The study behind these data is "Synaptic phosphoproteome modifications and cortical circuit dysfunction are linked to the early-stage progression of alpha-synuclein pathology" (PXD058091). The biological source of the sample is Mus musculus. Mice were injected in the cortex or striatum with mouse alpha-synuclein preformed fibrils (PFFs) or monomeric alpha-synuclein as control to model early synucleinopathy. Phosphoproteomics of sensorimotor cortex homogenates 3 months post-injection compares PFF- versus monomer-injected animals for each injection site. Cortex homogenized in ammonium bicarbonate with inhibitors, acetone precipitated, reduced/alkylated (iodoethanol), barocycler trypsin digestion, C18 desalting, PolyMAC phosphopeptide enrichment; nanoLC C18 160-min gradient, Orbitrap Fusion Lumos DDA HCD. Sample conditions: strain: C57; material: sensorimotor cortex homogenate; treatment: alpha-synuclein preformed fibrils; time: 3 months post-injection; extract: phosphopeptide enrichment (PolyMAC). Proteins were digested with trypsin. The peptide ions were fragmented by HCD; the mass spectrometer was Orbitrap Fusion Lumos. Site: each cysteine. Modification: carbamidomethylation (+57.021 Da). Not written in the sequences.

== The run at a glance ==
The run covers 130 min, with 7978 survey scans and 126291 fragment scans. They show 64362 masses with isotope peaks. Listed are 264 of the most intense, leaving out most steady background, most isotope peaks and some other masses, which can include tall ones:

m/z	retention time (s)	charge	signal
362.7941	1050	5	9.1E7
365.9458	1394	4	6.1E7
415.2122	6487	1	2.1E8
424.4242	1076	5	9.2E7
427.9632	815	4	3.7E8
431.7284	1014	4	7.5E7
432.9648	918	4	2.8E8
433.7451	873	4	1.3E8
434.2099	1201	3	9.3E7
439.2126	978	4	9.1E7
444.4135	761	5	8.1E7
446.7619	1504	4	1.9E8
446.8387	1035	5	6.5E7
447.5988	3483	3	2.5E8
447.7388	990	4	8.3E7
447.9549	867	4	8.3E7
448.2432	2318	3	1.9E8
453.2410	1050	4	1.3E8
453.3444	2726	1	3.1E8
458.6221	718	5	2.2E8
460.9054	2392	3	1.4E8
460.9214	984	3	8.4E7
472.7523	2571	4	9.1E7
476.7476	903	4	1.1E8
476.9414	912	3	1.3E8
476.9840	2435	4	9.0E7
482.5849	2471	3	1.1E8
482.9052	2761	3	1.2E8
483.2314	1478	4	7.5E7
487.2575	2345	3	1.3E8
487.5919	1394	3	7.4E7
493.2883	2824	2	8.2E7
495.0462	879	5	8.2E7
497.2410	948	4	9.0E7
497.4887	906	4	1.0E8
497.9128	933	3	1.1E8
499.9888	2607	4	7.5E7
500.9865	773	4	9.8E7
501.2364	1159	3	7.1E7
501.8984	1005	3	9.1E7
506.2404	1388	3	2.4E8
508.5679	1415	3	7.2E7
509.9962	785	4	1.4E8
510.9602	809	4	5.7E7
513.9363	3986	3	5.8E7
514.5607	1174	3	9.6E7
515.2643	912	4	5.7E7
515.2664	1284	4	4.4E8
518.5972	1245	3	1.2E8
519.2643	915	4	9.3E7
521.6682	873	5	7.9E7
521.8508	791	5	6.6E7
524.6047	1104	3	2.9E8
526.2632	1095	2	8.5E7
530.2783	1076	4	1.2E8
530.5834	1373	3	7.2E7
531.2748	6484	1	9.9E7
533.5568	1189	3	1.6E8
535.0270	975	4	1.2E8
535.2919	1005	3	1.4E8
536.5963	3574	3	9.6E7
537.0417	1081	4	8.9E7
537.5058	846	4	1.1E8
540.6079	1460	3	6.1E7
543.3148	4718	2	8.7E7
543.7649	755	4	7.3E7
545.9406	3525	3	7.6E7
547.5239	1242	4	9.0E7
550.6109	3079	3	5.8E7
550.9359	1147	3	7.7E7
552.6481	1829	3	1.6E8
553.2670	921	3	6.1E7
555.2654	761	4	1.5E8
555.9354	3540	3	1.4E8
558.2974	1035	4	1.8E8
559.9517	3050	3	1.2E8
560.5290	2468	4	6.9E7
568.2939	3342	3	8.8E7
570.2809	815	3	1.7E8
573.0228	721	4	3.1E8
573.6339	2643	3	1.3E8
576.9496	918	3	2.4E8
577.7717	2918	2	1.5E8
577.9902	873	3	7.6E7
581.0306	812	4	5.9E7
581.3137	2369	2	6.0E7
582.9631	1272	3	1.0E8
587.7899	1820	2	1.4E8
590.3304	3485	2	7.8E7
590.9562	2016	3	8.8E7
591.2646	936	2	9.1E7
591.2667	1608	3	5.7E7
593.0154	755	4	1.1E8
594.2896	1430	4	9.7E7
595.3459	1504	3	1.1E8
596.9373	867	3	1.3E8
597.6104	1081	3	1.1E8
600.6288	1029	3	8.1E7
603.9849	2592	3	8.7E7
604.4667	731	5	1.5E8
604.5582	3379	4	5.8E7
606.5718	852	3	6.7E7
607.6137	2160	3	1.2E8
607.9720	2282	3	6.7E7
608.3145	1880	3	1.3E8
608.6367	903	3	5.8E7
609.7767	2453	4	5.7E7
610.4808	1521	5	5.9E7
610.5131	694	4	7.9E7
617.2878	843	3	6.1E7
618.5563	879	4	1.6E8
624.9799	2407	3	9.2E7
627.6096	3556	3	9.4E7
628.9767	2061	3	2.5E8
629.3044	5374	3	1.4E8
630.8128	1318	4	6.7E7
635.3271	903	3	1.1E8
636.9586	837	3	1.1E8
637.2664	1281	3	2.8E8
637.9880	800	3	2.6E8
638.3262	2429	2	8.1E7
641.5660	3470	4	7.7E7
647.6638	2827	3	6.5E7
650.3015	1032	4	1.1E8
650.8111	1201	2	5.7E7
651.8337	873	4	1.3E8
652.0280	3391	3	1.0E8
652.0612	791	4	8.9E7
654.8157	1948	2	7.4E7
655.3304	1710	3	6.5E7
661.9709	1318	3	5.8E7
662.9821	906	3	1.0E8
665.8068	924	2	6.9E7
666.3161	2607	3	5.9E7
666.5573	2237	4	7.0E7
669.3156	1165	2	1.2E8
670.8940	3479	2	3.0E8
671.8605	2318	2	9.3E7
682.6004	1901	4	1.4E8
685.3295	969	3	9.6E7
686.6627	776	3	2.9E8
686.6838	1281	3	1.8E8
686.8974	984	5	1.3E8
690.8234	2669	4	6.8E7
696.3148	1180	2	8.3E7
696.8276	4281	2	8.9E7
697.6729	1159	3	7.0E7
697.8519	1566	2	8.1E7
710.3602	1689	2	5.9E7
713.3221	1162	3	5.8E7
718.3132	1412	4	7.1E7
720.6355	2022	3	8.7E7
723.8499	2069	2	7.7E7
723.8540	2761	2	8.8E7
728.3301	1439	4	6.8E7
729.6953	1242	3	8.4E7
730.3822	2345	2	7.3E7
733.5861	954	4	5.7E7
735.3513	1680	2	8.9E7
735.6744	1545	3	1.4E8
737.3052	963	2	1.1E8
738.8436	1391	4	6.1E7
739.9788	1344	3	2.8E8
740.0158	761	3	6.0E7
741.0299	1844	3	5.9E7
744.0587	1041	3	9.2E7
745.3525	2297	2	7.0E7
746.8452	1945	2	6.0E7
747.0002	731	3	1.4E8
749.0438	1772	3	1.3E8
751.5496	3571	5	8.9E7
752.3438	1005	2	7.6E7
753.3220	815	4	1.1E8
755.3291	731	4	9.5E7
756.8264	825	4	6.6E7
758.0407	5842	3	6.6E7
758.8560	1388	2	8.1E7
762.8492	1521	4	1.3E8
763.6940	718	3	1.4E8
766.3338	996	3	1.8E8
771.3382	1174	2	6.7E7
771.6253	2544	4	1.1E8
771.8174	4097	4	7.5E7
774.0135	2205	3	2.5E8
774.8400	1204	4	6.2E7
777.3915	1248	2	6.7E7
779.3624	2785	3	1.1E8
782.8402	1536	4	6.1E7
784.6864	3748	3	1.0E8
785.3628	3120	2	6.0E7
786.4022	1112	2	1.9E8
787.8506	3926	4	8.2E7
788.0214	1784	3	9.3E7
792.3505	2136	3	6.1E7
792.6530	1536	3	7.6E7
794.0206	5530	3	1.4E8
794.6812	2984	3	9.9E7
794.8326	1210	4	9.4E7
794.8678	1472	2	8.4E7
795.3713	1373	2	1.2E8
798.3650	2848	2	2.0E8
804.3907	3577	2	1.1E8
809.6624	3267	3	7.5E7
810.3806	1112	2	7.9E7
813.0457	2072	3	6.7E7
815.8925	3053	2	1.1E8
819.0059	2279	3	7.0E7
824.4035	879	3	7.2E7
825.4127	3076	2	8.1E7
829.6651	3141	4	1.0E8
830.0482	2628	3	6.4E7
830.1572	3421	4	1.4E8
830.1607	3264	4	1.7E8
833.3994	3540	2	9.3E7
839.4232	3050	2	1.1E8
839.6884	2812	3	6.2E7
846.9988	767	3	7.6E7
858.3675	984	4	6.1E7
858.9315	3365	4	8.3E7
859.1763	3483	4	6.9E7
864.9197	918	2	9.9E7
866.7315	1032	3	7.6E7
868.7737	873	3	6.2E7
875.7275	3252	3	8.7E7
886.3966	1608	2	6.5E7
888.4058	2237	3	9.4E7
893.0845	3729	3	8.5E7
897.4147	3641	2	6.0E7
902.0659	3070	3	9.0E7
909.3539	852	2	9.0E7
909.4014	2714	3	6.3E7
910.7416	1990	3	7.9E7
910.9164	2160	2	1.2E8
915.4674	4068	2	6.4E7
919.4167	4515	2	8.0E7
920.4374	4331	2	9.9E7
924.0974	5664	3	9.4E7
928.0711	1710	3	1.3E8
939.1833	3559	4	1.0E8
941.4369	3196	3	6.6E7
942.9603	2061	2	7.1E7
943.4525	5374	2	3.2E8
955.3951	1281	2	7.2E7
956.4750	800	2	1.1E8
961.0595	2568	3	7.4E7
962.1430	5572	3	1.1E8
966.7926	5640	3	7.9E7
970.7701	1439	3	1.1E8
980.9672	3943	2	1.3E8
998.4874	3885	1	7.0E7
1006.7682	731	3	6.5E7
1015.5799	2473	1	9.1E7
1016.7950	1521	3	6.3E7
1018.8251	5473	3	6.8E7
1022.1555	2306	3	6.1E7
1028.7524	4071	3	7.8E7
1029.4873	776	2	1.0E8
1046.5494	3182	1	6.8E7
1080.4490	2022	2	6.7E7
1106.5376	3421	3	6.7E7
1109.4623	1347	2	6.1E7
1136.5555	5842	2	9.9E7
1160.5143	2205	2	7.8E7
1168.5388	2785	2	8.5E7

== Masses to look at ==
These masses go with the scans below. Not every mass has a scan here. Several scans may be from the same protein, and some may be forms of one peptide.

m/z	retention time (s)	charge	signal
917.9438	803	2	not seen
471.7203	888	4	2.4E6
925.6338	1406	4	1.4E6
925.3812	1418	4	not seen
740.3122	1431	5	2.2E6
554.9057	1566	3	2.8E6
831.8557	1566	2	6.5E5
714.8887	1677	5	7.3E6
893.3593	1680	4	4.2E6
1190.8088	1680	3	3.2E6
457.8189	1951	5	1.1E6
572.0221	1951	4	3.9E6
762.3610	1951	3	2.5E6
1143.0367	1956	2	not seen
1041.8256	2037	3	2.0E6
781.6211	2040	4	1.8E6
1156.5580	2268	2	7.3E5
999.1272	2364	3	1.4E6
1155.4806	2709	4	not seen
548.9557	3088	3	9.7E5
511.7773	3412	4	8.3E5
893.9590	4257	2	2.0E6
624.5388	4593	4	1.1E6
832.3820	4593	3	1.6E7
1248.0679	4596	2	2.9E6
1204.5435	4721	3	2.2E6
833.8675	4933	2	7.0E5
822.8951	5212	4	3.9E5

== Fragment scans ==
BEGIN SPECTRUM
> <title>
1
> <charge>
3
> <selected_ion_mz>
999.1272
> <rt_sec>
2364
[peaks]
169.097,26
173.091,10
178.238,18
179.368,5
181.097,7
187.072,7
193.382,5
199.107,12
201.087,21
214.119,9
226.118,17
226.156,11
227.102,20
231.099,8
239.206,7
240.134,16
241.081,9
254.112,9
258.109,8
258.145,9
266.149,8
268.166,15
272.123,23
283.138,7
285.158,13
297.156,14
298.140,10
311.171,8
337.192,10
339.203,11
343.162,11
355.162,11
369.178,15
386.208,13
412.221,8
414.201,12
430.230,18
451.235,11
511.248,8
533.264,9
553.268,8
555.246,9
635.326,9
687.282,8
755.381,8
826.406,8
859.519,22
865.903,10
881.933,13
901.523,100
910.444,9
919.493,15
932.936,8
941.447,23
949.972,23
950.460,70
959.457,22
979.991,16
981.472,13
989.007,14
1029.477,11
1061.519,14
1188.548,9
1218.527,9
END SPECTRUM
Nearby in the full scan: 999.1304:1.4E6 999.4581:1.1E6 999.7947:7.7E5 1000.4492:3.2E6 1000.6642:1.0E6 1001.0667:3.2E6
Peak annotations: 430.230: y4; 201.087: b2 +AE; 272.123: b3 +A; 343.162: b4 +A; 414.201: b5 +A; 258.145: y2-18; 412.221: y4-18; 254.112: b3-18; 635.326: b8-18; 173.091: a2
Peptide call: AEAAAAPAVAPGPAQPGHVSPT[Phospho]PATTS[Phospho]PGEK
Probability correct: 15%
Other candidates: AEAAAAPAVAPGPAQPGHVS[Phospho]PTPATTS[Phospho]PGEK (prob. 15%); AEAAAAPAVAPGPAQPGHVS[Phospho]PT[Phospho]PATTSPGEK (prob. 10%)
Protein: Numb-like protein (Numbl, O08919), if the peptide is right

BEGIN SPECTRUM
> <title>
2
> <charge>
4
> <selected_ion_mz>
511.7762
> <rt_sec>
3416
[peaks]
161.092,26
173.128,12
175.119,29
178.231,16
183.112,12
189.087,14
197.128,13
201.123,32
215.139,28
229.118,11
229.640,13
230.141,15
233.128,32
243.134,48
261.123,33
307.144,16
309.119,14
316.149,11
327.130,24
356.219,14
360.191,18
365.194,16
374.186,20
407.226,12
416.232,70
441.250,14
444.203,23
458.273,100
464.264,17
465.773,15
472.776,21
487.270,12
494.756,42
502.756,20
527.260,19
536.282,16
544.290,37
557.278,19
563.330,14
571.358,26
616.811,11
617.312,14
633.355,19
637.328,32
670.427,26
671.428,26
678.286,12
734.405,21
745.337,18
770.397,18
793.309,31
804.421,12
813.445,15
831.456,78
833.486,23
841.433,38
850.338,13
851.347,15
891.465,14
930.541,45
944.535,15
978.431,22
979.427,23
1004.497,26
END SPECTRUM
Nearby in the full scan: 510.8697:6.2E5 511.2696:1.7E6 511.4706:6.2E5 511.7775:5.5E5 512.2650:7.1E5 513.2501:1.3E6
Peak annotations: 633.355: y5; 734.405: y6 +T; 831.456: y7 +P; 416.232: y7^2; 944.535: y8 +L; 472.776: y8^2; 745.337: b7; 813.445: y7-18; 407.226: y7-18^2; 464.264: y8-17^2; 327.130: b3-18; 189.087: a2; 356.219: IEL internal
Peptide call: ESQISAEIELLPTN[Deamidated]DKKK
Probability correct: 75%
Protein: AP-2 complex subunit mu (Ap2m1, P84091), if the peptide is right

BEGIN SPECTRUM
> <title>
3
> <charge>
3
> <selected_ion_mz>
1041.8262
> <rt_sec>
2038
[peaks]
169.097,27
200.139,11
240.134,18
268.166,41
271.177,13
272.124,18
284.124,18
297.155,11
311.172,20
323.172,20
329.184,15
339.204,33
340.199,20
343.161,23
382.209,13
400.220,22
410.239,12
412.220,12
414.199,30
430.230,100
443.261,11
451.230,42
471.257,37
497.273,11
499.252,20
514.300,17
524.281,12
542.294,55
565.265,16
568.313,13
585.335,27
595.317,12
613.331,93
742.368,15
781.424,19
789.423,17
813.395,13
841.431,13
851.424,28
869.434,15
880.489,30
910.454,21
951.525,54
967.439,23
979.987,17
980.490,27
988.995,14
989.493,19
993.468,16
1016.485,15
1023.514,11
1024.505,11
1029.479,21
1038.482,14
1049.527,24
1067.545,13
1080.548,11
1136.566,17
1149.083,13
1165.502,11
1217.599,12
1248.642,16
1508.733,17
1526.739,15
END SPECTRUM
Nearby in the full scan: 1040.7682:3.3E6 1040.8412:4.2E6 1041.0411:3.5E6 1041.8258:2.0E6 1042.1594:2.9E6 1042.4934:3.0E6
Peak annotations: 430.230: y4; 200.139: b2 +KA; 329.184: b3 +E; 400.220: b4 +A; 471.257: b5 +A; 542.294: b6 +A; 613.331: b7 +A; 781.424: b9 +PA; 880.489: b10 +V; 951.525: b11 +A; 979.987: b21^2; 412.220: y4-18; 499.252: y5-98; 869.434: y9-98; 1067.545: y11-98; 311.172: b3-18; 382.209: b4-18; 524.281: b6-18; 595.317: b7-18; 443.261: a5; 514.300: a6; 585.335: a7; 169.097: AP internal; 240.134: AAP internal; 268.166: PAV internal; 272.124: AEA internal; 284.124: PGE internal; 297.155: PAQ internal; 323.172: APGP internal; 339.204: APAV internal; 343.161: AEAA internal; 451.230: PGPAQ internal; 980.490: b21^2 M+1
Peptide call: KAEAAAAPAVAPGPAQPGHVS[Phospho]PTPATTS[Phospho]PGEK
Probability correct: 85%
Protein: Numb-like protein (Numbl, O08919)

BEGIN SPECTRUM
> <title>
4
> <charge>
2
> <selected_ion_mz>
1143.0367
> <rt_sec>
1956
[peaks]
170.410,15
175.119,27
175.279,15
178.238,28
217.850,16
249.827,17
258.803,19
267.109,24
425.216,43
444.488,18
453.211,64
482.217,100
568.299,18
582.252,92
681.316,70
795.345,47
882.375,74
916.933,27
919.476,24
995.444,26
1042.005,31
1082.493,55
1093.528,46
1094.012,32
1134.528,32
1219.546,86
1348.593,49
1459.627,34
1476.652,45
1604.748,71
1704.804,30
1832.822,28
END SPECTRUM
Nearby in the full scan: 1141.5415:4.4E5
Peak annotations: 175.119: y1 +R; 482.217: y3 +FC; 795.345: y6 +PTD; 882.375: y7 +S; 1082.493: y9 +SI; 1219.546: y10 +H; 1348.593: y11 +E; 1476.652: y12 +Q; 1604.748: y13 +K; 916.933: y15^2 +EV; 1042.005: y17^2 +LH; 453.211: b4; 582.252: b5 +E; 681.316: b6 +V; 1459.627: y12-17; 425.216: a4; 1134.528: precursor-17^2; 267.109: HE internal
Peptide call: SDLHEVKQEHSISPTDFCR
Probability correct: 99%
Protein: Mitochondrial Rho GTPase 1 (Rhot1, Q8BG51)

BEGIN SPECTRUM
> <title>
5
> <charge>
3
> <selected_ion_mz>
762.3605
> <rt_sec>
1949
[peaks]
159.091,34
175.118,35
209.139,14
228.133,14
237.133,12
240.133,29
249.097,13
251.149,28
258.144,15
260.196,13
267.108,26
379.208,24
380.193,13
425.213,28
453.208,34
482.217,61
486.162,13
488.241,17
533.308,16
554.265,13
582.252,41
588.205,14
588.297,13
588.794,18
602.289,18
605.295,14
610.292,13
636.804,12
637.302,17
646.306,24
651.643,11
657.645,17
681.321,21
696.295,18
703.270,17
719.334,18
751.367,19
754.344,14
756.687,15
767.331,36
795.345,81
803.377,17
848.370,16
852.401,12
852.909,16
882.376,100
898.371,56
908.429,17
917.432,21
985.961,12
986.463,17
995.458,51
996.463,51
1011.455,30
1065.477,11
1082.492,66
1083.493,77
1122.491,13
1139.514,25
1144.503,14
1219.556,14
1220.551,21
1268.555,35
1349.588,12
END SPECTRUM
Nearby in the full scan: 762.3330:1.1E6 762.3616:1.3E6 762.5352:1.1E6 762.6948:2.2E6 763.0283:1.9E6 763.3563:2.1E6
The same neutral mass as scan 4, at another charge and at about the same time. Shared peaks include that scan's b5, b6, y1, y3, y6, y7, y9 and y10.
Peak annotations: 175.118: y1 +R; 482.217: y3 +FC; 795.345: y6 +PTD; 882.376: y7 +S; 995.458: y8 +I; 1082.492: y9 +S; 1219.556: y10 +H; 852.401: y14^2; 453.208: b4; 582.252: b5 +E; 681.321: b6 +V; 602.289: b10^2; 1065.477: y9-17; 908.429: y15-17^2; 636.804: b11-18^2; 425.213: a4; 756.687: precursor-17^3; 380.193: LHE internal; 637.302: b11-18^2 M+1; 852.909: y14^2 M+1; 996.463: y8 M+1; 1083.493: y9 M+1; 1220.551: y10 M+1
Peptide call: SDLHEVKQEHSISPTDFCR
Probability correct: 99%
Protein: Mitochondrial Rho GTPase 1 (Rhot1, Q8BG51)
Likely co-fragmented peptide: EKEQLMASDDFGR (2+, m/z 763.36): 258.144: b2; 379.208: y3; 696.295: y6; 767.331: y7; 898.371: y8; 917.432: b8; 1011.455: y9; 1139.514: y10; 1268.555: y11

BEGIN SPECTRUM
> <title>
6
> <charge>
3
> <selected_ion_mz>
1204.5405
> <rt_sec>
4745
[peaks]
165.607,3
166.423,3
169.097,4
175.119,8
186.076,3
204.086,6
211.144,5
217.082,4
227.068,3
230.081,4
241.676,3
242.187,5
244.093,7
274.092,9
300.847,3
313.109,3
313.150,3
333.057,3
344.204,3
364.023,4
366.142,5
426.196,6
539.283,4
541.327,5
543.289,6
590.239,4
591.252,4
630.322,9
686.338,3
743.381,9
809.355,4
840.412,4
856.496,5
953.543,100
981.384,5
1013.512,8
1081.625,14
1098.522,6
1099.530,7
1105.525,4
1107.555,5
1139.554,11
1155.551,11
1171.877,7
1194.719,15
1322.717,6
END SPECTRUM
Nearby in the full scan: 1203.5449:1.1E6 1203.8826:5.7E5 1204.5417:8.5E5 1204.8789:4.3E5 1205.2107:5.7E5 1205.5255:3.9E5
Peak annotations: 175.119: y1 +R; 543.289: y5; 630.322: y6 +S; 856.496: y8 +LI; 953.543: y9 +P; 1081.625: y10 +K; 541.327: y10^2; 1194.719: y11 +L; 426.196: b4-98; 1171.877: precursor-98^3; 169.097: PA internal; 211.144: PL internal; 217.082: ES internal; 242.187: LK internal; 244.093: EN internal
Peptide call: IS[Phospho]ENYSDKSDVENADESSS[Phospho]SILKPLISPAAER
Probability correct: 10%
Other candidates: IS[Phospho]ENYSDKS[Phospho]DVENADESSSSILKPLISPAAER (prob. 10%); IS[Phospho]ENYSDKSDVENADESS[Phospho]SSILKPLISPAAER (prob. 10%); IS[Phospho]ENYSDKSDVENADES[Phospho]SSSILKPLISPAAER (prob. 10%)
Protein: Electrogenic sodium bicarbonate cotransporter 1 (Slc4a4, O88343), if the peptide is right

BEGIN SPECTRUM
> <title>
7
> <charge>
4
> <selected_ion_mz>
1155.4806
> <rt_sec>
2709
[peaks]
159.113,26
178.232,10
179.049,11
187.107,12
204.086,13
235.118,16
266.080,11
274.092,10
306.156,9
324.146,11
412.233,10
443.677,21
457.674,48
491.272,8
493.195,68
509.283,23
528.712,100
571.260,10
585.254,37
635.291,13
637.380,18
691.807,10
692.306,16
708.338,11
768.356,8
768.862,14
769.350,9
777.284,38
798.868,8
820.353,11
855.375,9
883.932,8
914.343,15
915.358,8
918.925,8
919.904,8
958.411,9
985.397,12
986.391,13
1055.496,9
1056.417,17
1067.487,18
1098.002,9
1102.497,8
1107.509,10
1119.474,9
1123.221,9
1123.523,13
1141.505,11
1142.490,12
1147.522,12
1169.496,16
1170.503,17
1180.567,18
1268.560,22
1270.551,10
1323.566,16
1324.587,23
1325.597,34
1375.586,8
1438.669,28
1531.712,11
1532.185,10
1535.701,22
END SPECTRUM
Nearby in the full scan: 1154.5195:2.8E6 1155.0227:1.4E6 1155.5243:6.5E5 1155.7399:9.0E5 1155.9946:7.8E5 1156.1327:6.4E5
Peak annotations: nothing assigned
Peptide call: unidentified

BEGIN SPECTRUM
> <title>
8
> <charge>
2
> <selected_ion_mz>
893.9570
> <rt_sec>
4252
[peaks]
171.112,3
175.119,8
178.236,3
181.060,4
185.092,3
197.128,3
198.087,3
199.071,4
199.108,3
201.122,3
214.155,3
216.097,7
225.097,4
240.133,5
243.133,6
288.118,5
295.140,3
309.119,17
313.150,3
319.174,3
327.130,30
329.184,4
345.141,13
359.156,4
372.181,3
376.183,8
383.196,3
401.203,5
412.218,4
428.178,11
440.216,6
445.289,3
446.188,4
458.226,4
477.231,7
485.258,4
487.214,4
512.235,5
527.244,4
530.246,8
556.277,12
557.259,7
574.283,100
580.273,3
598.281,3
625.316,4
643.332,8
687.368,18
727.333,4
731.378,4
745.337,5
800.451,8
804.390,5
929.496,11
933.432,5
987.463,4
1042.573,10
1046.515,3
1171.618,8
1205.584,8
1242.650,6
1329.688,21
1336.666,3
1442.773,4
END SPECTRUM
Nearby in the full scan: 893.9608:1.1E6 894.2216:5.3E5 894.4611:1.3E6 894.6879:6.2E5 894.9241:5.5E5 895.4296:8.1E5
Peak annotations: 376.183: y3 +NDK; 477.231: y4 +T; 574.283: y5 +P; 687.368: y6 +L; 800.451: y7 +L; 929.496: y8 +E; 1042.573: y9 +I; 1171.618: y10 +E; 1242.650: y11 +A; 1329.688: y12 +S; 1442.773: y13 +I; 345.141: b3 +ESQ; 458.226: b4 +I; 745.337: b7 +SAE; 987.463: b9 +IE; 359.156: y3-17; 556.277: y5-18; 557.259: y5-17; 199.071: b2-18; 327.130: b3-18; 440.216: b4-18; 527.244: b5-18; 598.281: b6-18; 727.333: b7-18; 171.112: PT-28 internal; 198.087: SQ-18 internal; 199.108: PT internal; 201.122: IS internal; 216.097: SQ internal; 243.133: EI internal; 288.118: SAE internal; 295.140: PTN-18 internal; 313.150: PTN internal; 329.184: SQI internal; 401.203: ISAE internal; 428.178: PTND internal; 485.258: EIEL internal
Peptide call: ESQISAEIELLPTNDK
Probability correct: 99%
Protein: AP-2 complex subunit mu (Ap2m1, P84091)

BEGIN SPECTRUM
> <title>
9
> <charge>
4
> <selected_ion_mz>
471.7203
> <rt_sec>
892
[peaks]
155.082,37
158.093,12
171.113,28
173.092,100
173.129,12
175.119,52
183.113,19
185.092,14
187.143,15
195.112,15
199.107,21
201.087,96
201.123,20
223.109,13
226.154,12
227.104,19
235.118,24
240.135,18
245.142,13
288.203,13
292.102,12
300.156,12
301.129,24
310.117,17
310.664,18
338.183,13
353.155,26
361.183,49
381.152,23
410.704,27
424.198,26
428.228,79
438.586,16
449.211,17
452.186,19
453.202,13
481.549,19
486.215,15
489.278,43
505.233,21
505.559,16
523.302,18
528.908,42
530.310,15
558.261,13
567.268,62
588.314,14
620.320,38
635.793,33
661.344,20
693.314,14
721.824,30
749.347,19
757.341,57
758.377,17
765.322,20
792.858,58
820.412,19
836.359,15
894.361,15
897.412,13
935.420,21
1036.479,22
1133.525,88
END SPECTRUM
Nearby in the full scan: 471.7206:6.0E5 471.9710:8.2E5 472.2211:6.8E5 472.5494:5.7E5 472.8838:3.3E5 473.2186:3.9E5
Peak annotations: 175.119: y1 +R; 361.183: y3 +GE; 489.278: y4 +K; 245.142: y4^2; 620.320: y5 +M; 310.664: y5^2; 410.704: y7^2 +AE; 935.420: y8 +D; 1036.479: y9 +T; 1133.525: y10 +P; 567.268: y10^2; 635.793: y11^2 +H; 424.198: y11^3; 693.314: y12^2 +D; 721.824: y13^2 +G; 481.549: y13^3; 757.341: y14^2 +A; 505.233: y14^3; 792.858: y15^2 +A; 528.908: y15^3; 201.087: b2 +AE; 300.156: b3 +V; 158.093: y1-17; 558.261: y10-18^2; 173.092: a2; 171.113: VA internal; 199.107: PT internal; 235.118: HP internal; 310.117: GDH internal; 381.152: AGDH internal
Peptide call: AEVAAGDHPTDAEMKGER
Probability correct: 99%
Protein: Peptidyl-prolyl cis-trans isomerase FKBP4 (Fkbp4, P30416)

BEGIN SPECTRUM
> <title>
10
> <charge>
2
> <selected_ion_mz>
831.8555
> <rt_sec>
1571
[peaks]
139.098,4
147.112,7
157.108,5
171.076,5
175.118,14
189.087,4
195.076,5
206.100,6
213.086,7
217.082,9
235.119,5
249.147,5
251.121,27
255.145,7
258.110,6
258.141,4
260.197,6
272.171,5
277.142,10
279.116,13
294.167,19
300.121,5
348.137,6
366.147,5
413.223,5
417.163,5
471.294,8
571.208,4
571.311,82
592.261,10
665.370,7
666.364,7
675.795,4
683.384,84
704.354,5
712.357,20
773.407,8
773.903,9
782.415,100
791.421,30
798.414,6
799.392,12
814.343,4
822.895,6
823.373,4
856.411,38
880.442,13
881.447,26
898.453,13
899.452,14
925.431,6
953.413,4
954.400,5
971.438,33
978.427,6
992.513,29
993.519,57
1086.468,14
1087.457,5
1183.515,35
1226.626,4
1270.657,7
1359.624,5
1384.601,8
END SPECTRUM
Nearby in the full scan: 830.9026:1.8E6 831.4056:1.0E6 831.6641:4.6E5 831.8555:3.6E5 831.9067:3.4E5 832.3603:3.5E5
Peak annotations: 175.118: y1 +R; 413.223: y3 +TH; 712.357: y6 +PAM; 799.392: y7 +S; 856.411: y8 +G; 971.438: y9 +N[Deamidated]; 1086.468: y10 +D; 1183.515: y11 +P; 592.261: y11^2; 1384.601: y13 +SN; 279.116: b2 +MF; 366.147: b3 +S; 157.108: y1-18; 294.167: y2-18; 953.413: y9-18; 954.400: y9-17; 348.137: b3-18; 251.121: a2
Peptide call: MFSNPDN[Deamidated]GSPAMTHR
Probability correct: 99%
Protein: Electrogenic sodium bicarbonate cotransporter 1 (Slc4a4, O88343)

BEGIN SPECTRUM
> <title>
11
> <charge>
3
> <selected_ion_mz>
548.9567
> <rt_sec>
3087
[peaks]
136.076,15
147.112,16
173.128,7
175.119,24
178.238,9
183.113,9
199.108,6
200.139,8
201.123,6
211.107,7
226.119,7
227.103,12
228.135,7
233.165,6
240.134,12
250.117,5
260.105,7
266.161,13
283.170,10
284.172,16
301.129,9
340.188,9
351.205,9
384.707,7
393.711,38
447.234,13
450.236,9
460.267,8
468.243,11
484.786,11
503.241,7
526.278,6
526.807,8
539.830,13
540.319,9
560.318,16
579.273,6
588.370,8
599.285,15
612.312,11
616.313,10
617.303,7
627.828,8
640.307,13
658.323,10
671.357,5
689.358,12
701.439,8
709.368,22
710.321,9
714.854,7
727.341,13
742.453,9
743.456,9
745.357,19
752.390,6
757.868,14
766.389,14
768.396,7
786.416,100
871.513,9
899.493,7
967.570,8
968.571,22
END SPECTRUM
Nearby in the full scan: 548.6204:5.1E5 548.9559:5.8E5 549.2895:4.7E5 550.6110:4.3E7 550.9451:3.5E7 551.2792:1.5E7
Peak annotations: 175.119: y1 +R; 460.267: y3 +WV; 588.370: y4 +K; 701.439: y5 +I; 526.807: y8^2 +HDV; 627.828: y10^2 +SD; 709.368: y11^2 +Y; 766.389: y12^2 +N; 228.135: b2 +LN; 757.868: y12-17^2; 211.107: b2-17; 200.139: a2; 136.076: imm Y
Peptide call: LNYSDHDVIKWVR
Probability correct: 98%
Protein: AP-2 complex subunit mu (Ap2m1, P84091)
Likely co-fragmented peptide: EKVEMQLPELYHK (3+, m/z 548.62): 147.112: y1; 284.172: y2; 447.234: y3; 560.318: y4; 689.358: y5; 745.357: b6; 786.416: y6

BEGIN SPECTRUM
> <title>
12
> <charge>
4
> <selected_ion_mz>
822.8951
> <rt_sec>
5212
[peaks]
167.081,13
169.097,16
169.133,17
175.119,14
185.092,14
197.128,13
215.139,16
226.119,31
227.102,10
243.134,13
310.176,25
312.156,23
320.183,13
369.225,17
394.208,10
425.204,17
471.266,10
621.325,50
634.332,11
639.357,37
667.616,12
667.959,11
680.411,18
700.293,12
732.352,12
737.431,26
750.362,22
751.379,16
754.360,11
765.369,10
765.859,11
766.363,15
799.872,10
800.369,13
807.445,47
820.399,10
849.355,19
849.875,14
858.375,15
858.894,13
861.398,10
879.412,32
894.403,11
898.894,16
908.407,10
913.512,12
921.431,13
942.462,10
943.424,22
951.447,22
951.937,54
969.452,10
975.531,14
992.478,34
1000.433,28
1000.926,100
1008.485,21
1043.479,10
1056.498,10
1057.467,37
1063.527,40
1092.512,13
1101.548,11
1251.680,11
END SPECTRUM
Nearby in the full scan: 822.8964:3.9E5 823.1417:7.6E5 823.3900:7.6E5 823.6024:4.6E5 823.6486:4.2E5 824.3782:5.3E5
Peak annotations: 310.176: y2 +YK; 425.204: y3 +D; 621.325: y5 +PV; 750.362: y6 +E; 879.412: y7 +E; 992.478: y8 +L; 1063.527: y9 +A; 751.379: b6; 1000.433: b17^2; 766.363: b20^3 +LLA; 732.352: y6-18; 861.398: y7-18; 312.156: b3-17; 820.399: b7-98; 765.369: b13-98^2; 849.355: b14-17^2; 898.894: b15-17^2; 951.447: b17-98^2
Peptide call: VTQREHS[Phospho]NEHVTESVADLLALEEPVDYK
Probability correct: 40%
Other candidates: VTQREHSNEHVT[Phospho]ESVADLLALEEPVDYK (prob. 25%); VTQREHSNEHVTES[Phospho]VADLLALEEPVDYK (prob. 15%)
Protein: Sodium-dependent neutral amino acid transporter SLC6A17 (Slc6a17, Q8BJI1)

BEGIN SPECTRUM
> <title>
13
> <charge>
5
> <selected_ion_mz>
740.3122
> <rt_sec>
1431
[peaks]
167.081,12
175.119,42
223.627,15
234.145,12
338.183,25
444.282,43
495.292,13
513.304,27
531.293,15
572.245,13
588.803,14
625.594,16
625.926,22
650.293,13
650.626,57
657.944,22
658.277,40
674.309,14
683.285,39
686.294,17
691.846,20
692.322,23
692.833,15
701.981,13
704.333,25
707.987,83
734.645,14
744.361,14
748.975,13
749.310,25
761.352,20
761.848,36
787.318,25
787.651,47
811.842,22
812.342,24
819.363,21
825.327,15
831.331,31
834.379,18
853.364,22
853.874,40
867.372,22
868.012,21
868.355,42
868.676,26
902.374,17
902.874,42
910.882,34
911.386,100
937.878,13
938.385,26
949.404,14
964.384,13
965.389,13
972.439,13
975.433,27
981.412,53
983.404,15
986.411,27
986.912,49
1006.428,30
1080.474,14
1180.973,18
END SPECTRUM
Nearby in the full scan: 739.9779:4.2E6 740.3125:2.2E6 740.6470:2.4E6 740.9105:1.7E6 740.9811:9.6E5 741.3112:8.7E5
Peak annotations: 175.119: y1 +R; 834.379: y6; 949.404: y7 +D; 1006.428: y8 +G; 572.245: y9^2 +H; 686.294: y13^2; 811.842: y16^2 +GGH; 937.878: y18^2 +HD; 625.594: y18^3; 986.411: y19^2 +P; 657.944: y19^3; 748.975: y22^3 +GDT; 867.372: b8; 981.412: b9 +N; 1080.474: b10 +V; 964.384: b9-17; 625.926: y18^3 M+1; 658.277: y19^3 M+1; 749.310: y22^3 M+1; 812.342: y16^2 M+1; 938.385: y18^2 M+1; 965.389: b9-17 M+1; 986.912: y19^2 M+1
Peptide call: KNMYSGGENVQMNGDTPHDGGHGGGGHGDCEELQR
Probability correct: 90%
Protein: Electrogenic sodium bicarbonate cotransporter 1 (Slc4a4, O88343)

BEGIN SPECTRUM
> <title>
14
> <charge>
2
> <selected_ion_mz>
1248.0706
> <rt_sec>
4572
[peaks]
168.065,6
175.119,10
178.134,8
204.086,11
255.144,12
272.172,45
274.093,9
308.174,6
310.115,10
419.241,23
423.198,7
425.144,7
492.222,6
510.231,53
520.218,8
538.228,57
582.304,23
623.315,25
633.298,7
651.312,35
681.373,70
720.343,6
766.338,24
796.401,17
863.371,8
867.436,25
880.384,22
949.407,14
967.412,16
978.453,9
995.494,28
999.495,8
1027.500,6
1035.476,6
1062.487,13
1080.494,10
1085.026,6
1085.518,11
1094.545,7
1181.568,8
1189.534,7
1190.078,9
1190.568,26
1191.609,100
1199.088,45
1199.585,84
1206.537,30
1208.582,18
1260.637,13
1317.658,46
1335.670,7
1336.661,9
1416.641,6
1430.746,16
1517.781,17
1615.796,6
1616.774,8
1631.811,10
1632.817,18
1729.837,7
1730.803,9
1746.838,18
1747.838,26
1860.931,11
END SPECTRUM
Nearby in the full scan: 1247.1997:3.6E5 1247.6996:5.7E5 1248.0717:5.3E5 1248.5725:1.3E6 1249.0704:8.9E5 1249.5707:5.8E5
Peak annotations: 175.119: y1 +R; 272.172: y2 +P; 419.241: y3 +F; 582.304: y4 +Y; 681.373: y5 +V; 796.401: y6 +D; 867.436: y7 +A; 995.494: y8 +Q; 1191.609: y10 +PV; 1335.670: y12 +GS; 538.228: b5; 651.312: b6 +L; 255.144: y2-17; 1260.637: y11-18; 1317.658: y12-18; 1430.746: y13-18; 1517.781: y14-98; 1631.811: y15-98; 520.218: b5-18; 633.298: b6-18; 510.231: a5; 623.315: a6; 308.174: GHL internal; 310.115: DGH internal; 423.198: DGHL internal; 425.144: DDGH internal; 1632.817: y15-98 M+1
Peptide call: LDDGHLNNS[Phospho]LGSPVQADVYFPR via the M+1 peak
Probability correct: 90%
Protein: Galectin-related protein (Lgalsl, Q8VED9)

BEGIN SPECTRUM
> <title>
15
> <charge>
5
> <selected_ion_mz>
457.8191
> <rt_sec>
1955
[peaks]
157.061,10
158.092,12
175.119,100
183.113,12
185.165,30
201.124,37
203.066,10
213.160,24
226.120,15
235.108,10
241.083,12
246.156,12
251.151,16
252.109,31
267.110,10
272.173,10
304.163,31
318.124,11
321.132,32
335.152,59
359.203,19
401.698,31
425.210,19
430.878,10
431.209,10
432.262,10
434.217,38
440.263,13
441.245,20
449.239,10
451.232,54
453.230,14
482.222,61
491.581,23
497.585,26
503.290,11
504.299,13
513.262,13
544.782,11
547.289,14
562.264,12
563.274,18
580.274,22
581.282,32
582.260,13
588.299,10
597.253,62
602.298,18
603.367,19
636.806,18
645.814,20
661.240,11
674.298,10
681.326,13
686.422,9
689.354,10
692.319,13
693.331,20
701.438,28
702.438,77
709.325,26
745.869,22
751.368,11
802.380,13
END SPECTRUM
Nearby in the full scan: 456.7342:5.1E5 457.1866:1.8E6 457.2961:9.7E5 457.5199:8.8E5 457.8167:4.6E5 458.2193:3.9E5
The same neutral mass as scan 4, in a different charge state and at about the same time. Recurring here: that scan's b5, b6, y1 and y3.
Peak annotations: 175.119: y1 +R; 335.152: y2 +C; 482.222: y3 +F; 597.253: y4 +D; 203.066: b2 +SD; 582.260: b5 +LHE; 681.326: b6 +V; 602.298: b10^2; 645.814: b11^2 +S; 430.878: b11^3; 745.869: b13^2 +IS; 497.585: b13^3; 158.092: y1-17; 318.124: y2-17; 636.806: b11-18^2; 431.209: b11^3 M+1
Peptide call: SDLHEVKQEHSISPTDFCR
Probability correct: 99%
Protein: Mitochondrial Rho GTPase 1 (Rhot1, Q8BG51)

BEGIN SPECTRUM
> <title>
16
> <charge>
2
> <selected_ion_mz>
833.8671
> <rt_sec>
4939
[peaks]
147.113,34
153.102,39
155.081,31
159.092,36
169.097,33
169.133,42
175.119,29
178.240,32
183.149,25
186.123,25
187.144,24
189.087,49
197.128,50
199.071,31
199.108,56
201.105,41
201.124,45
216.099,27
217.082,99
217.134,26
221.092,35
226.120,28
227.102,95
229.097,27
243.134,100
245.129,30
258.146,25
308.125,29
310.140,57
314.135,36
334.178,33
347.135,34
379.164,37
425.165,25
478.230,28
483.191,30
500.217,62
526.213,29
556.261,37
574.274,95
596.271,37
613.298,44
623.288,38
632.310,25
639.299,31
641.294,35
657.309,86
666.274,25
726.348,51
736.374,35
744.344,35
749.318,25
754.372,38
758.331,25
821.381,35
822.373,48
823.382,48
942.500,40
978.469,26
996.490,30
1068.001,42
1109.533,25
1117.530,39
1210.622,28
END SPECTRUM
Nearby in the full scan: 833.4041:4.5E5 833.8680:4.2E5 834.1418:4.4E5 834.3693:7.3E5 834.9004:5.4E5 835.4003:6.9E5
Peak annotations: 574.274: y5; 221.092: b2 +YG; 308.125: b3 +S; 641.294: b6 +GYL; 754.372: b7 +L; 243.134: y2-18; 556.261: y5-18; 657.309: y6-98; 744.344: y7-98; 347.135: b4-18; 623.288: b6-18; 736.374: b7-18; 613.298: a6; 314.135: PES internal; 334.178: GYL internal
Peptide call: YGSGYLLAST[Phospho]PESEL
Probability correct: 75%
Other candidates: YGSGYLLAS[Phospho]TPESEL (prob. 20%)
Protein: Sodium-dependent neutral amino acid transporter SLC6A17 (Slc6a17, Q8BJI1)

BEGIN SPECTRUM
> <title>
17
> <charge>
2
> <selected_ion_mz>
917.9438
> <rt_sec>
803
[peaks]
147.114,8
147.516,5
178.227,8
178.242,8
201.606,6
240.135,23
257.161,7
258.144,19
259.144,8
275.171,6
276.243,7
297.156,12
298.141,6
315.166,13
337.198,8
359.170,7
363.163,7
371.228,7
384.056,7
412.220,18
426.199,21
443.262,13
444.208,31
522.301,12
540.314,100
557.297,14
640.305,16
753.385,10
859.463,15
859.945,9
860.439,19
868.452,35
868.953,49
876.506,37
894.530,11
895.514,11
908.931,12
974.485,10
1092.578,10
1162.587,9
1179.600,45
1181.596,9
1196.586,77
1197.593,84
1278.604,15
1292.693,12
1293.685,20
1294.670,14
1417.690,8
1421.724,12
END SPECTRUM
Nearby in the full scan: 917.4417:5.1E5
Peak annotations: nothing assigned
Peptide call: no confident match

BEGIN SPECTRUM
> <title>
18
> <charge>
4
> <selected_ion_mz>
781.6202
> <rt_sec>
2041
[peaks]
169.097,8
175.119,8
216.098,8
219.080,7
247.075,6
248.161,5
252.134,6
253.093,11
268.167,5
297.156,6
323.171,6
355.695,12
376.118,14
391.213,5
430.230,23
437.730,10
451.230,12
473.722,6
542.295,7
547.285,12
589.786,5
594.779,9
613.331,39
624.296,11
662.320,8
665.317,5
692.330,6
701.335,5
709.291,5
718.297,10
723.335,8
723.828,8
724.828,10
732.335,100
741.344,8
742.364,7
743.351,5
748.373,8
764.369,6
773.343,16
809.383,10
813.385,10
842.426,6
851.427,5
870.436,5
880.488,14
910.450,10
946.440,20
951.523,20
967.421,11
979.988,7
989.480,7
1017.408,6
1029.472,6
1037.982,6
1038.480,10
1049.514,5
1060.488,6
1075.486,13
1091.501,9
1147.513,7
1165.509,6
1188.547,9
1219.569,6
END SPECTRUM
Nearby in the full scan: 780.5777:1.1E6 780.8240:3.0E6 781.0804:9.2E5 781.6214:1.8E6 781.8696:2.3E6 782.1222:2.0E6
The same neutral mass as scan 3, in a different charge state and at about the same time. Recurring here: that scan's b6, b7, b10, b11, b21^2 and y4.
Peak annotations: 430.230: y4; 967.421: y9; 1165.509: y11 +PT; 542.295: b6; 613.331: b7 +A; 355.695: b8^2 +P; 391.213: b9^2 +A; 880.488: b10 +V; 951.523: b11 +A; 979.988: b21^2; 1147.513: y11-18; 1037.982: y21-98^2; 252.134: PGP internal; 268.167: PAV internal; 297.156: PAQ internal; 323.171: APGP internal; 451.230: PGPAQ internal; 1038.480: y21-98^2 M+1
Peptide call: KAEAAAAPAVAPGPAQPGHVS[Phospho]PTPATTS[Phospho]PGEK
Probability correct: 50%
Other candidates: KAEAAAAPAVAPGPAQPGHVSPT[Phospho]PATTS[Phospho]PGEK (prob. 10%); KAEAAAAPAVAPGPAQPGHVS[Phospho]PTPAT[Phospho]TSPGEK (prob. 10%); KAEAAAAPAVAPGPAQPGHVS[Phospho]PTPATT[Phospho]SPGEK (prob. 10%)
Protein: Numb-like protein (Numbl, O08919)

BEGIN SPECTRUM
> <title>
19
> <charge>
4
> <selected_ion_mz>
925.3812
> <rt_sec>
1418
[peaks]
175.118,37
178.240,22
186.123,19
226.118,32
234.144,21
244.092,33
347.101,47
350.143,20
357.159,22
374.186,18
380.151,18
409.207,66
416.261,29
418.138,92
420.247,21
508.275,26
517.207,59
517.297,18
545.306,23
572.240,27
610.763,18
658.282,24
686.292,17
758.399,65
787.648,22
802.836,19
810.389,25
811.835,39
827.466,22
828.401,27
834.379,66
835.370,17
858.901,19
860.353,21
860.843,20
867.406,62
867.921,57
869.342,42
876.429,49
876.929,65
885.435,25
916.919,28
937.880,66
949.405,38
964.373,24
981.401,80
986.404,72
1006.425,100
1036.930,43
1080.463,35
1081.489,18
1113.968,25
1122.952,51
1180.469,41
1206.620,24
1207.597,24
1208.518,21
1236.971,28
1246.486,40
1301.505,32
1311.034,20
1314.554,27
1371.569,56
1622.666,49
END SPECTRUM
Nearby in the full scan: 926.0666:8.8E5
Relative to scan 13, this peptide measures about 0.97 Da heavier. Recurring here: scan 13's y6, y7, y8, y9^2, y13^2, y16^2, y18^2 and y19^2.
Peak annotations: 175.118: y1 +R; 416.261: y3 +LQ; 545.306: y4 +E; 834.379: y6 +CE; 949.405: y7 +D; 1006.425: y8 +G; 572.240: y9^2 +H; 1314.554: y12 +GGG; 1371.569: y13 +G; 686.292: y13^2; 1622.666: y16 +GGH; 811.835: y16^2; 869.342: y17^2 +D; 937.880: y18^2 +H; 986.404: y19^2 +P; 1036.930: y20^2 +T; 1122.952: y22^2 +GD; 1180.469: y23^2 +N[Deamidated]; 374.186: b3 +KNM; 981.401: b9; 1080.463: b10 +V; 1208.518: b11 +Q; 802.836: y16-18^2; 860.353: y17-18^2; 860.843: y17-17^2; 1113.968: y22-18^2; 1236.971: y24-18^2; 1301.505: y25-17^2; 226.118: b2-17; 357.159: b3-17; 964.373: b9-17; 244.092: EN internal; 350.143: PHD internal
Peptide call: KNMYSGGENVQMN[Deamidated]GDTPHDGGHGGGGHGDCEELQR
Probability correct: 90%
Protein: Electrogenic sodium bicarbonate cotransporter 1 (Slc4a4, O88343)

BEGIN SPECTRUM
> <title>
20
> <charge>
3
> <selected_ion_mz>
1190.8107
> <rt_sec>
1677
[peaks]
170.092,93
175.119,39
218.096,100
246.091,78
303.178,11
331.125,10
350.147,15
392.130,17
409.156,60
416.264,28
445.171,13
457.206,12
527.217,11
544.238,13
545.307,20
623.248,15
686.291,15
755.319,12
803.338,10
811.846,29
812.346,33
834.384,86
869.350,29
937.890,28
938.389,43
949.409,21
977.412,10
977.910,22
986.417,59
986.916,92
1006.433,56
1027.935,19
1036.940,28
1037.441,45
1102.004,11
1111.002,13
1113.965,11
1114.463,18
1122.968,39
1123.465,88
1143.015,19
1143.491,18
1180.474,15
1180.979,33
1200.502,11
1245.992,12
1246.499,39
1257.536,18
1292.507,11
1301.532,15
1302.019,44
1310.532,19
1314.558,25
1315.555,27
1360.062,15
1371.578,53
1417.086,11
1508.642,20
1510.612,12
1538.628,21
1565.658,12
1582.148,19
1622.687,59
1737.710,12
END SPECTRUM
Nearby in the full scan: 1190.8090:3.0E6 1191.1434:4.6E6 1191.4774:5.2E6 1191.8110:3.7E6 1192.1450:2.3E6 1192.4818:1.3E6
Relative to scan 19, the neutral mass is about 128.09 Da lighter. Shared peaks include that scan's y16, y16^2, y17^2, y18^2, y19^2, y20^2, y22^2 and y23^2.
Peak annotations: 175.119: y1 +R; 303.178: y2 +Q; 416.264: y3 +L; 545.307: y4 +E; 834.384: y6 +CE; 949.409: y7 +D; 1006.433: y8 +G; 1143.491: y9 +H; 1200.502: y10 +G; 1257.536: y11 +G; 1314.558: y12 +G; 1371.578: y13 +G; 686.291: y13^2; 1508.642: y14 +H; 1565.658: y15 +G; 1622.687: y16 +G; 811.846: y16^2; 1737.710: y17 +D; 869.350: y17^2; 937.890: y18^2 +H; 986.417: y19^2 +P; 1036.940: y20^2 +T; 1122.968: y22^2 +GD; 1180.474: y23^2 +N[Deamidated]; 1245.992: y24^2 +M; 246.091: b2 +NM; 409.156: b3 +Y; 803.338: y16-17^2; 977.412: y19-18^2; 977.910: y19-17^2; 1027.935: y20-18^2; 1113.965: y22-18^2; 1114.463: y22-17^2; 1301.532: y25-17^2; 392.130: b3-17; 218.096: a2; 331.125: SGGE internal; 350.147: PHD internal; 812.346: y16^2 M+1; 938.389: y18^2 M+1; 986.916: y19^2 M+1; 1037.441: y20^2 M+1; 1123.465: y22^2 M+1; 1180.979: y23^2 M+1; 1315.555: y12 M+1
Peptide call: NMYSGGENVQMN[Deamidated]GDTPHDGGHGGGGHGDCEELQR
Probability correct: 90%
Protein: Electrogenic sodium bicarbonate cotransporter 1 (Slc4a4, O88343)

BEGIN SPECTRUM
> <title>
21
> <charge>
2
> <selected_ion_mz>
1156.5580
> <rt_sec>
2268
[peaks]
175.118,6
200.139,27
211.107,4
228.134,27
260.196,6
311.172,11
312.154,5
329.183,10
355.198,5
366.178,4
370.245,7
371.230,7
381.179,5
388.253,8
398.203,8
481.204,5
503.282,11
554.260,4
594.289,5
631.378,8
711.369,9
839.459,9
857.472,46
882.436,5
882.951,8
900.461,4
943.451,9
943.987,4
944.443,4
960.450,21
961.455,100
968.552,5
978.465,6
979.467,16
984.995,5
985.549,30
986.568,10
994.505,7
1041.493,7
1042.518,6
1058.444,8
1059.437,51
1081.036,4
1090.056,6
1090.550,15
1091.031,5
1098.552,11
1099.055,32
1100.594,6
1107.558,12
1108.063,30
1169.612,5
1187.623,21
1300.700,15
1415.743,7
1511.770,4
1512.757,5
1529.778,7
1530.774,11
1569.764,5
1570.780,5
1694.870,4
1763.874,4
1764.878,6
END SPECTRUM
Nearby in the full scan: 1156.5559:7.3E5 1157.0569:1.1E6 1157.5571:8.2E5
Peak annotations: 260.196: y2 +LK; 388.253: y3 +Q; 503.282: y4 +D; 631.378: y5 +K; 857.472: y7 +PE; 1100.594: y9 +DK; 1187.623: y10 +S; 1300.700: y11 +I; 1415.743: y12 +D; 1529.778: y13 +N; 228.134: b2 +NL; 329.183: b3 +T; 370.245: y3-18; 371.230: y3-17; 839.459: y7-18; 968.552: y8-17; 1169.612: y10-18; 1511.770: y13-18; 1512.757: y13-17; 900.461: y16-17^2; 1091.031: y19-17^2; 211.107: b2-17; 311.172: b3-18; 312.154: b3-17; 398.203: b4-98; 200.139: a2; 1107.558: precursor-98^2; 355.198: KPE internal; 711.369: PEKDQL internal; 1530.774: y13 M+1
Peptide call: NLTS[Phospho]SSLNDISDKPEKDQLK
Probability correct: 45%
Other candidates: NLTSSS[Phospho]LNDISDKPEKDQLK (prob. 30%); NLTSS[Phospho]SLNDISDKPEKDQLK (prob. 25%)
Protein: Electrogenic sodium bicarbonate cotransporter 1 (Slc4a4, O88343)

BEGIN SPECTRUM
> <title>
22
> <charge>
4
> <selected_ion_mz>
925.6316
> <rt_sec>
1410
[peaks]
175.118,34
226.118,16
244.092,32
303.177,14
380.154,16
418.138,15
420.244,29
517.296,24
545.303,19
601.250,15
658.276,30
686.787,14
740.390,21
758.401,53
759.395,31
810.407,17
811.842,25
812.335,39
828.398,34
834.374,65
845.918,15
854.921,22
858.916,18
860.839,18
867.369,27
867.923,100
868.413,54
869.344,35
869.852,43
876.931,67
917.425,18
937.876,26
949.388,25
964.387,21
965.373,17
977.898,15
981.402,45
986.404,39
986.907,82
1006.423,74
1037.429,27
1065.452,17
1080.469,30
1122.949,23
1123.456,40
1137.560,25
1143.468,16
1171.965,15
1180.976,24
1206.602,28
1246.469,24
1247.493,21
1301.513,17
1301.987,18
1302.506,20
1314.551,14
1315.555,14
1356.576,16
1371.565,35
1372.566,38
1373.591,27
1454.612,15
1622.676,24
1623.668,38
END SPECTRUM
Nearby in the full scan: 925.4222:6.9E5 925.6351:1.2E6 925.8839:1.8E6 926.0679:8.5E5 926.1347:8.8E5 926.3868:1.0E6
Peak annotations: 175.118: y1 +R; 303.177: y2 +Q; 545.303: y4 +EL; 834.374: y6 +CE; 949.388: y7 +D; 1006.423: y8 +G; 1143.468: y9 +H; 1314.551: y12 +GGG; 1371.565: y13 +G; 1622.676: y16 +GGH; 811.842: y16^2; 869.344: y17^2 +D; 937.876: y18^2 +H; 986.404: y19^2 +P; 1122.949: y22^2 +GDT; 867.369: b8; 981.402: b9 +N; 1080.469: b10 +V; 1454.612: b13 +QMN[Deamidated]; 860.839: y17-17^2; 977.898: y19-17^2; 1171.965: y23-17^2; 1301.513: y25-17^2; 226.118: b2-17; 964.387: b9-17; 244.092: GGE internal; 601.250: PHDGGH internal; 869.852: y17^2 M+1; 986.907: y19^2 M+1; 1123.456: y22^2 M+1; 1315.555: y12 M+1; 1372.566: y13 M+1; 1623.668: y16 M+1
Peptide call: KNMYSGGENVQMN[Deamidated]GDTPHDGGHGGGGHGDCEELQR via the M+1 peak
Probability correct: 85%
Protein: Electrogenic sodium bicarbonate cotransporter 1 (Slc4a4, O88343)

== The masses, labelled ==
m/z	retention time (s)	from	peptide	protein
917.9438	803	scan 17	not assigned	-
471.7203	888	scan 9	AEVAAGDHPTDAEMKGER	Fkbp4
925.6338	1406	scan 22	KNMYSGGENVQMN[Deamidated]GDTPHDGGHGGGGHGDCEELQR via the M+1 peak	Slc4a4
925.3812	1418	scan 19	KNMYSGGENVQMN[Deamidated]GDTPHDGGHGGGGHGDCEELQR	Slc4a4
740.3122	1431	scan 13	KNMYSGGENVQMNGDTPHDGGHGGGGHGDCEELQR	Slc4a4
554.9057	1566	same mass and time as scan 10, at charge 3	MFSNPDN[Deamidated]GSPAMTHR	Slc4a4
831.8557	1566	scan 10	MFSNPDN[Deamidated]GSPAMTHR	Slc4a4
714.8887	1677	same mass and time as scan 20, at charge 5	NMYSGGENVQMN[Deamidated]GDTPHDGGHGGGGHGDCEELQR	Slc4a4
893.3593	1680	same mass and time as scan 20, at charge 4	NMYSGGENVQMN[Deamidated]GDTPHDGGHGGGGHGDCEELQR	Slc4a4
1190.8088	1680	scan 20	NMYSGGENVQMN[Deamidated]GDTPHDGGHGGGGHGDCEELQR	Slc4a4
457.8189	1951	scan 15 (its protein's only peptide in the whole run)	SDLHEVKQEHSISPTDFCR	Rhot1 (rests on one peptide)
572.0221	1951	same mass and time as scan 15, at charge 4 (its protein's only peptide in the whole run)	SDLHEVKQEHSISPTDFCR	Rhot1 (rests on one peptide)
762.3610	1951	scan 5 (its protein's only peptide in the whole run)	SDLHEVKQEHSISPTDFCR	Rhot1 (rests on one peptide)
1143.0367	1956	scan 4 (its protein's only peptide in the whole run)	SDLHEVKQEHSISPTDFCR	Rhot1 (rests on one peptide)
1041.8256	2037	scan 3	KAEAAAAPAVAPGPAQPGHVS[Phospho]PTPATTS[Phospho]PGEK	Numbl
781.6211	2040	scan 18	KAEAAAAPAVAPGPAQPGHVS[Phospho]PTPATTS[Phospho]PGEK (site uncertain)	Numbl
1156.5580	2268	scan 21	NLTS[Phospho]SSLNDISDKPEKDQLK (site uncertain)	Slc4a4
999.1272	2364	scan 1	AEAAAAPAVAPGPAQPGHVSPT[Phospho]PATTS[Phospho]PGEK (only a guess)	Numbl, if the peptide is right
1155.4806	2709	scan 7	not assigned	-
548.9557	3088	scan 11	LNYSDHDVIKWVR	Ap2m1
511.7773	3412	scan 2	ESQISAEIELLPTN[Deamidated]DKKK (uncertain)	Ap2m1, if the peptide is right
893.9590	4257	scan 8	ESQISAEIELLPTNDK	Ap2m1
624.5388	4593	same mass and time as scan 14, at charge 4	LDDGHLNNS[Phospho]LGSPVQADVYFPR via the M+1 peak	Lgalsl
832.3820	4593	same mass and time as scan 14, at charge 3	LDDGHLNNS[Phospho]LGSPVQADVYFPR via the M+1 peak	Lgalsl
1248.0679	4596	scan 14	LDDGHLNNS[Phospho]LGSPVQADVYFPR via the M+1 peak	Lgalsl
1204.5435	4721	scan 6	IS[Phospho]ENYSDKSDVENADESSS[Phospho]SILKPLISPAAER (only a guess)	Slc4a4, if the peptide is right
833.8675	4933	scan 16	YGSGYLLAST[Phospho]PESEL (site uncertain)	Slc6a17
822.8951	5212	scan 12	VTQREHS[Phospho]NEHVTESVADLLALEEPVDYK (site uncertain)	Slc6a17

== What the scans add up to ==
- Scans 8 and 11: 2 peptides of AP-2 complex subunit mu (Ap2m1, P84091). These scans cover residues 363-378 and 411-423 of its 435 residues. Scan 2 may belong here too.
- Scans 10, 13, 19, 20, 21 and 22: 4 peptides of Electrogenic sodium bicarbonate cotransporter 1 (Slc4a4, O88343). These scans cover residues 237-271 and 404-438 of its 1079 residues. Scan 6 may belong here too.
- Scans 12 and 16: 2 peptides of Sodium-dependent neutral amino acid transporter SLC6A17 (Slc6a17, Q8BJI1). These scans cover residues 7-34 and 713-727 of its 727 residues.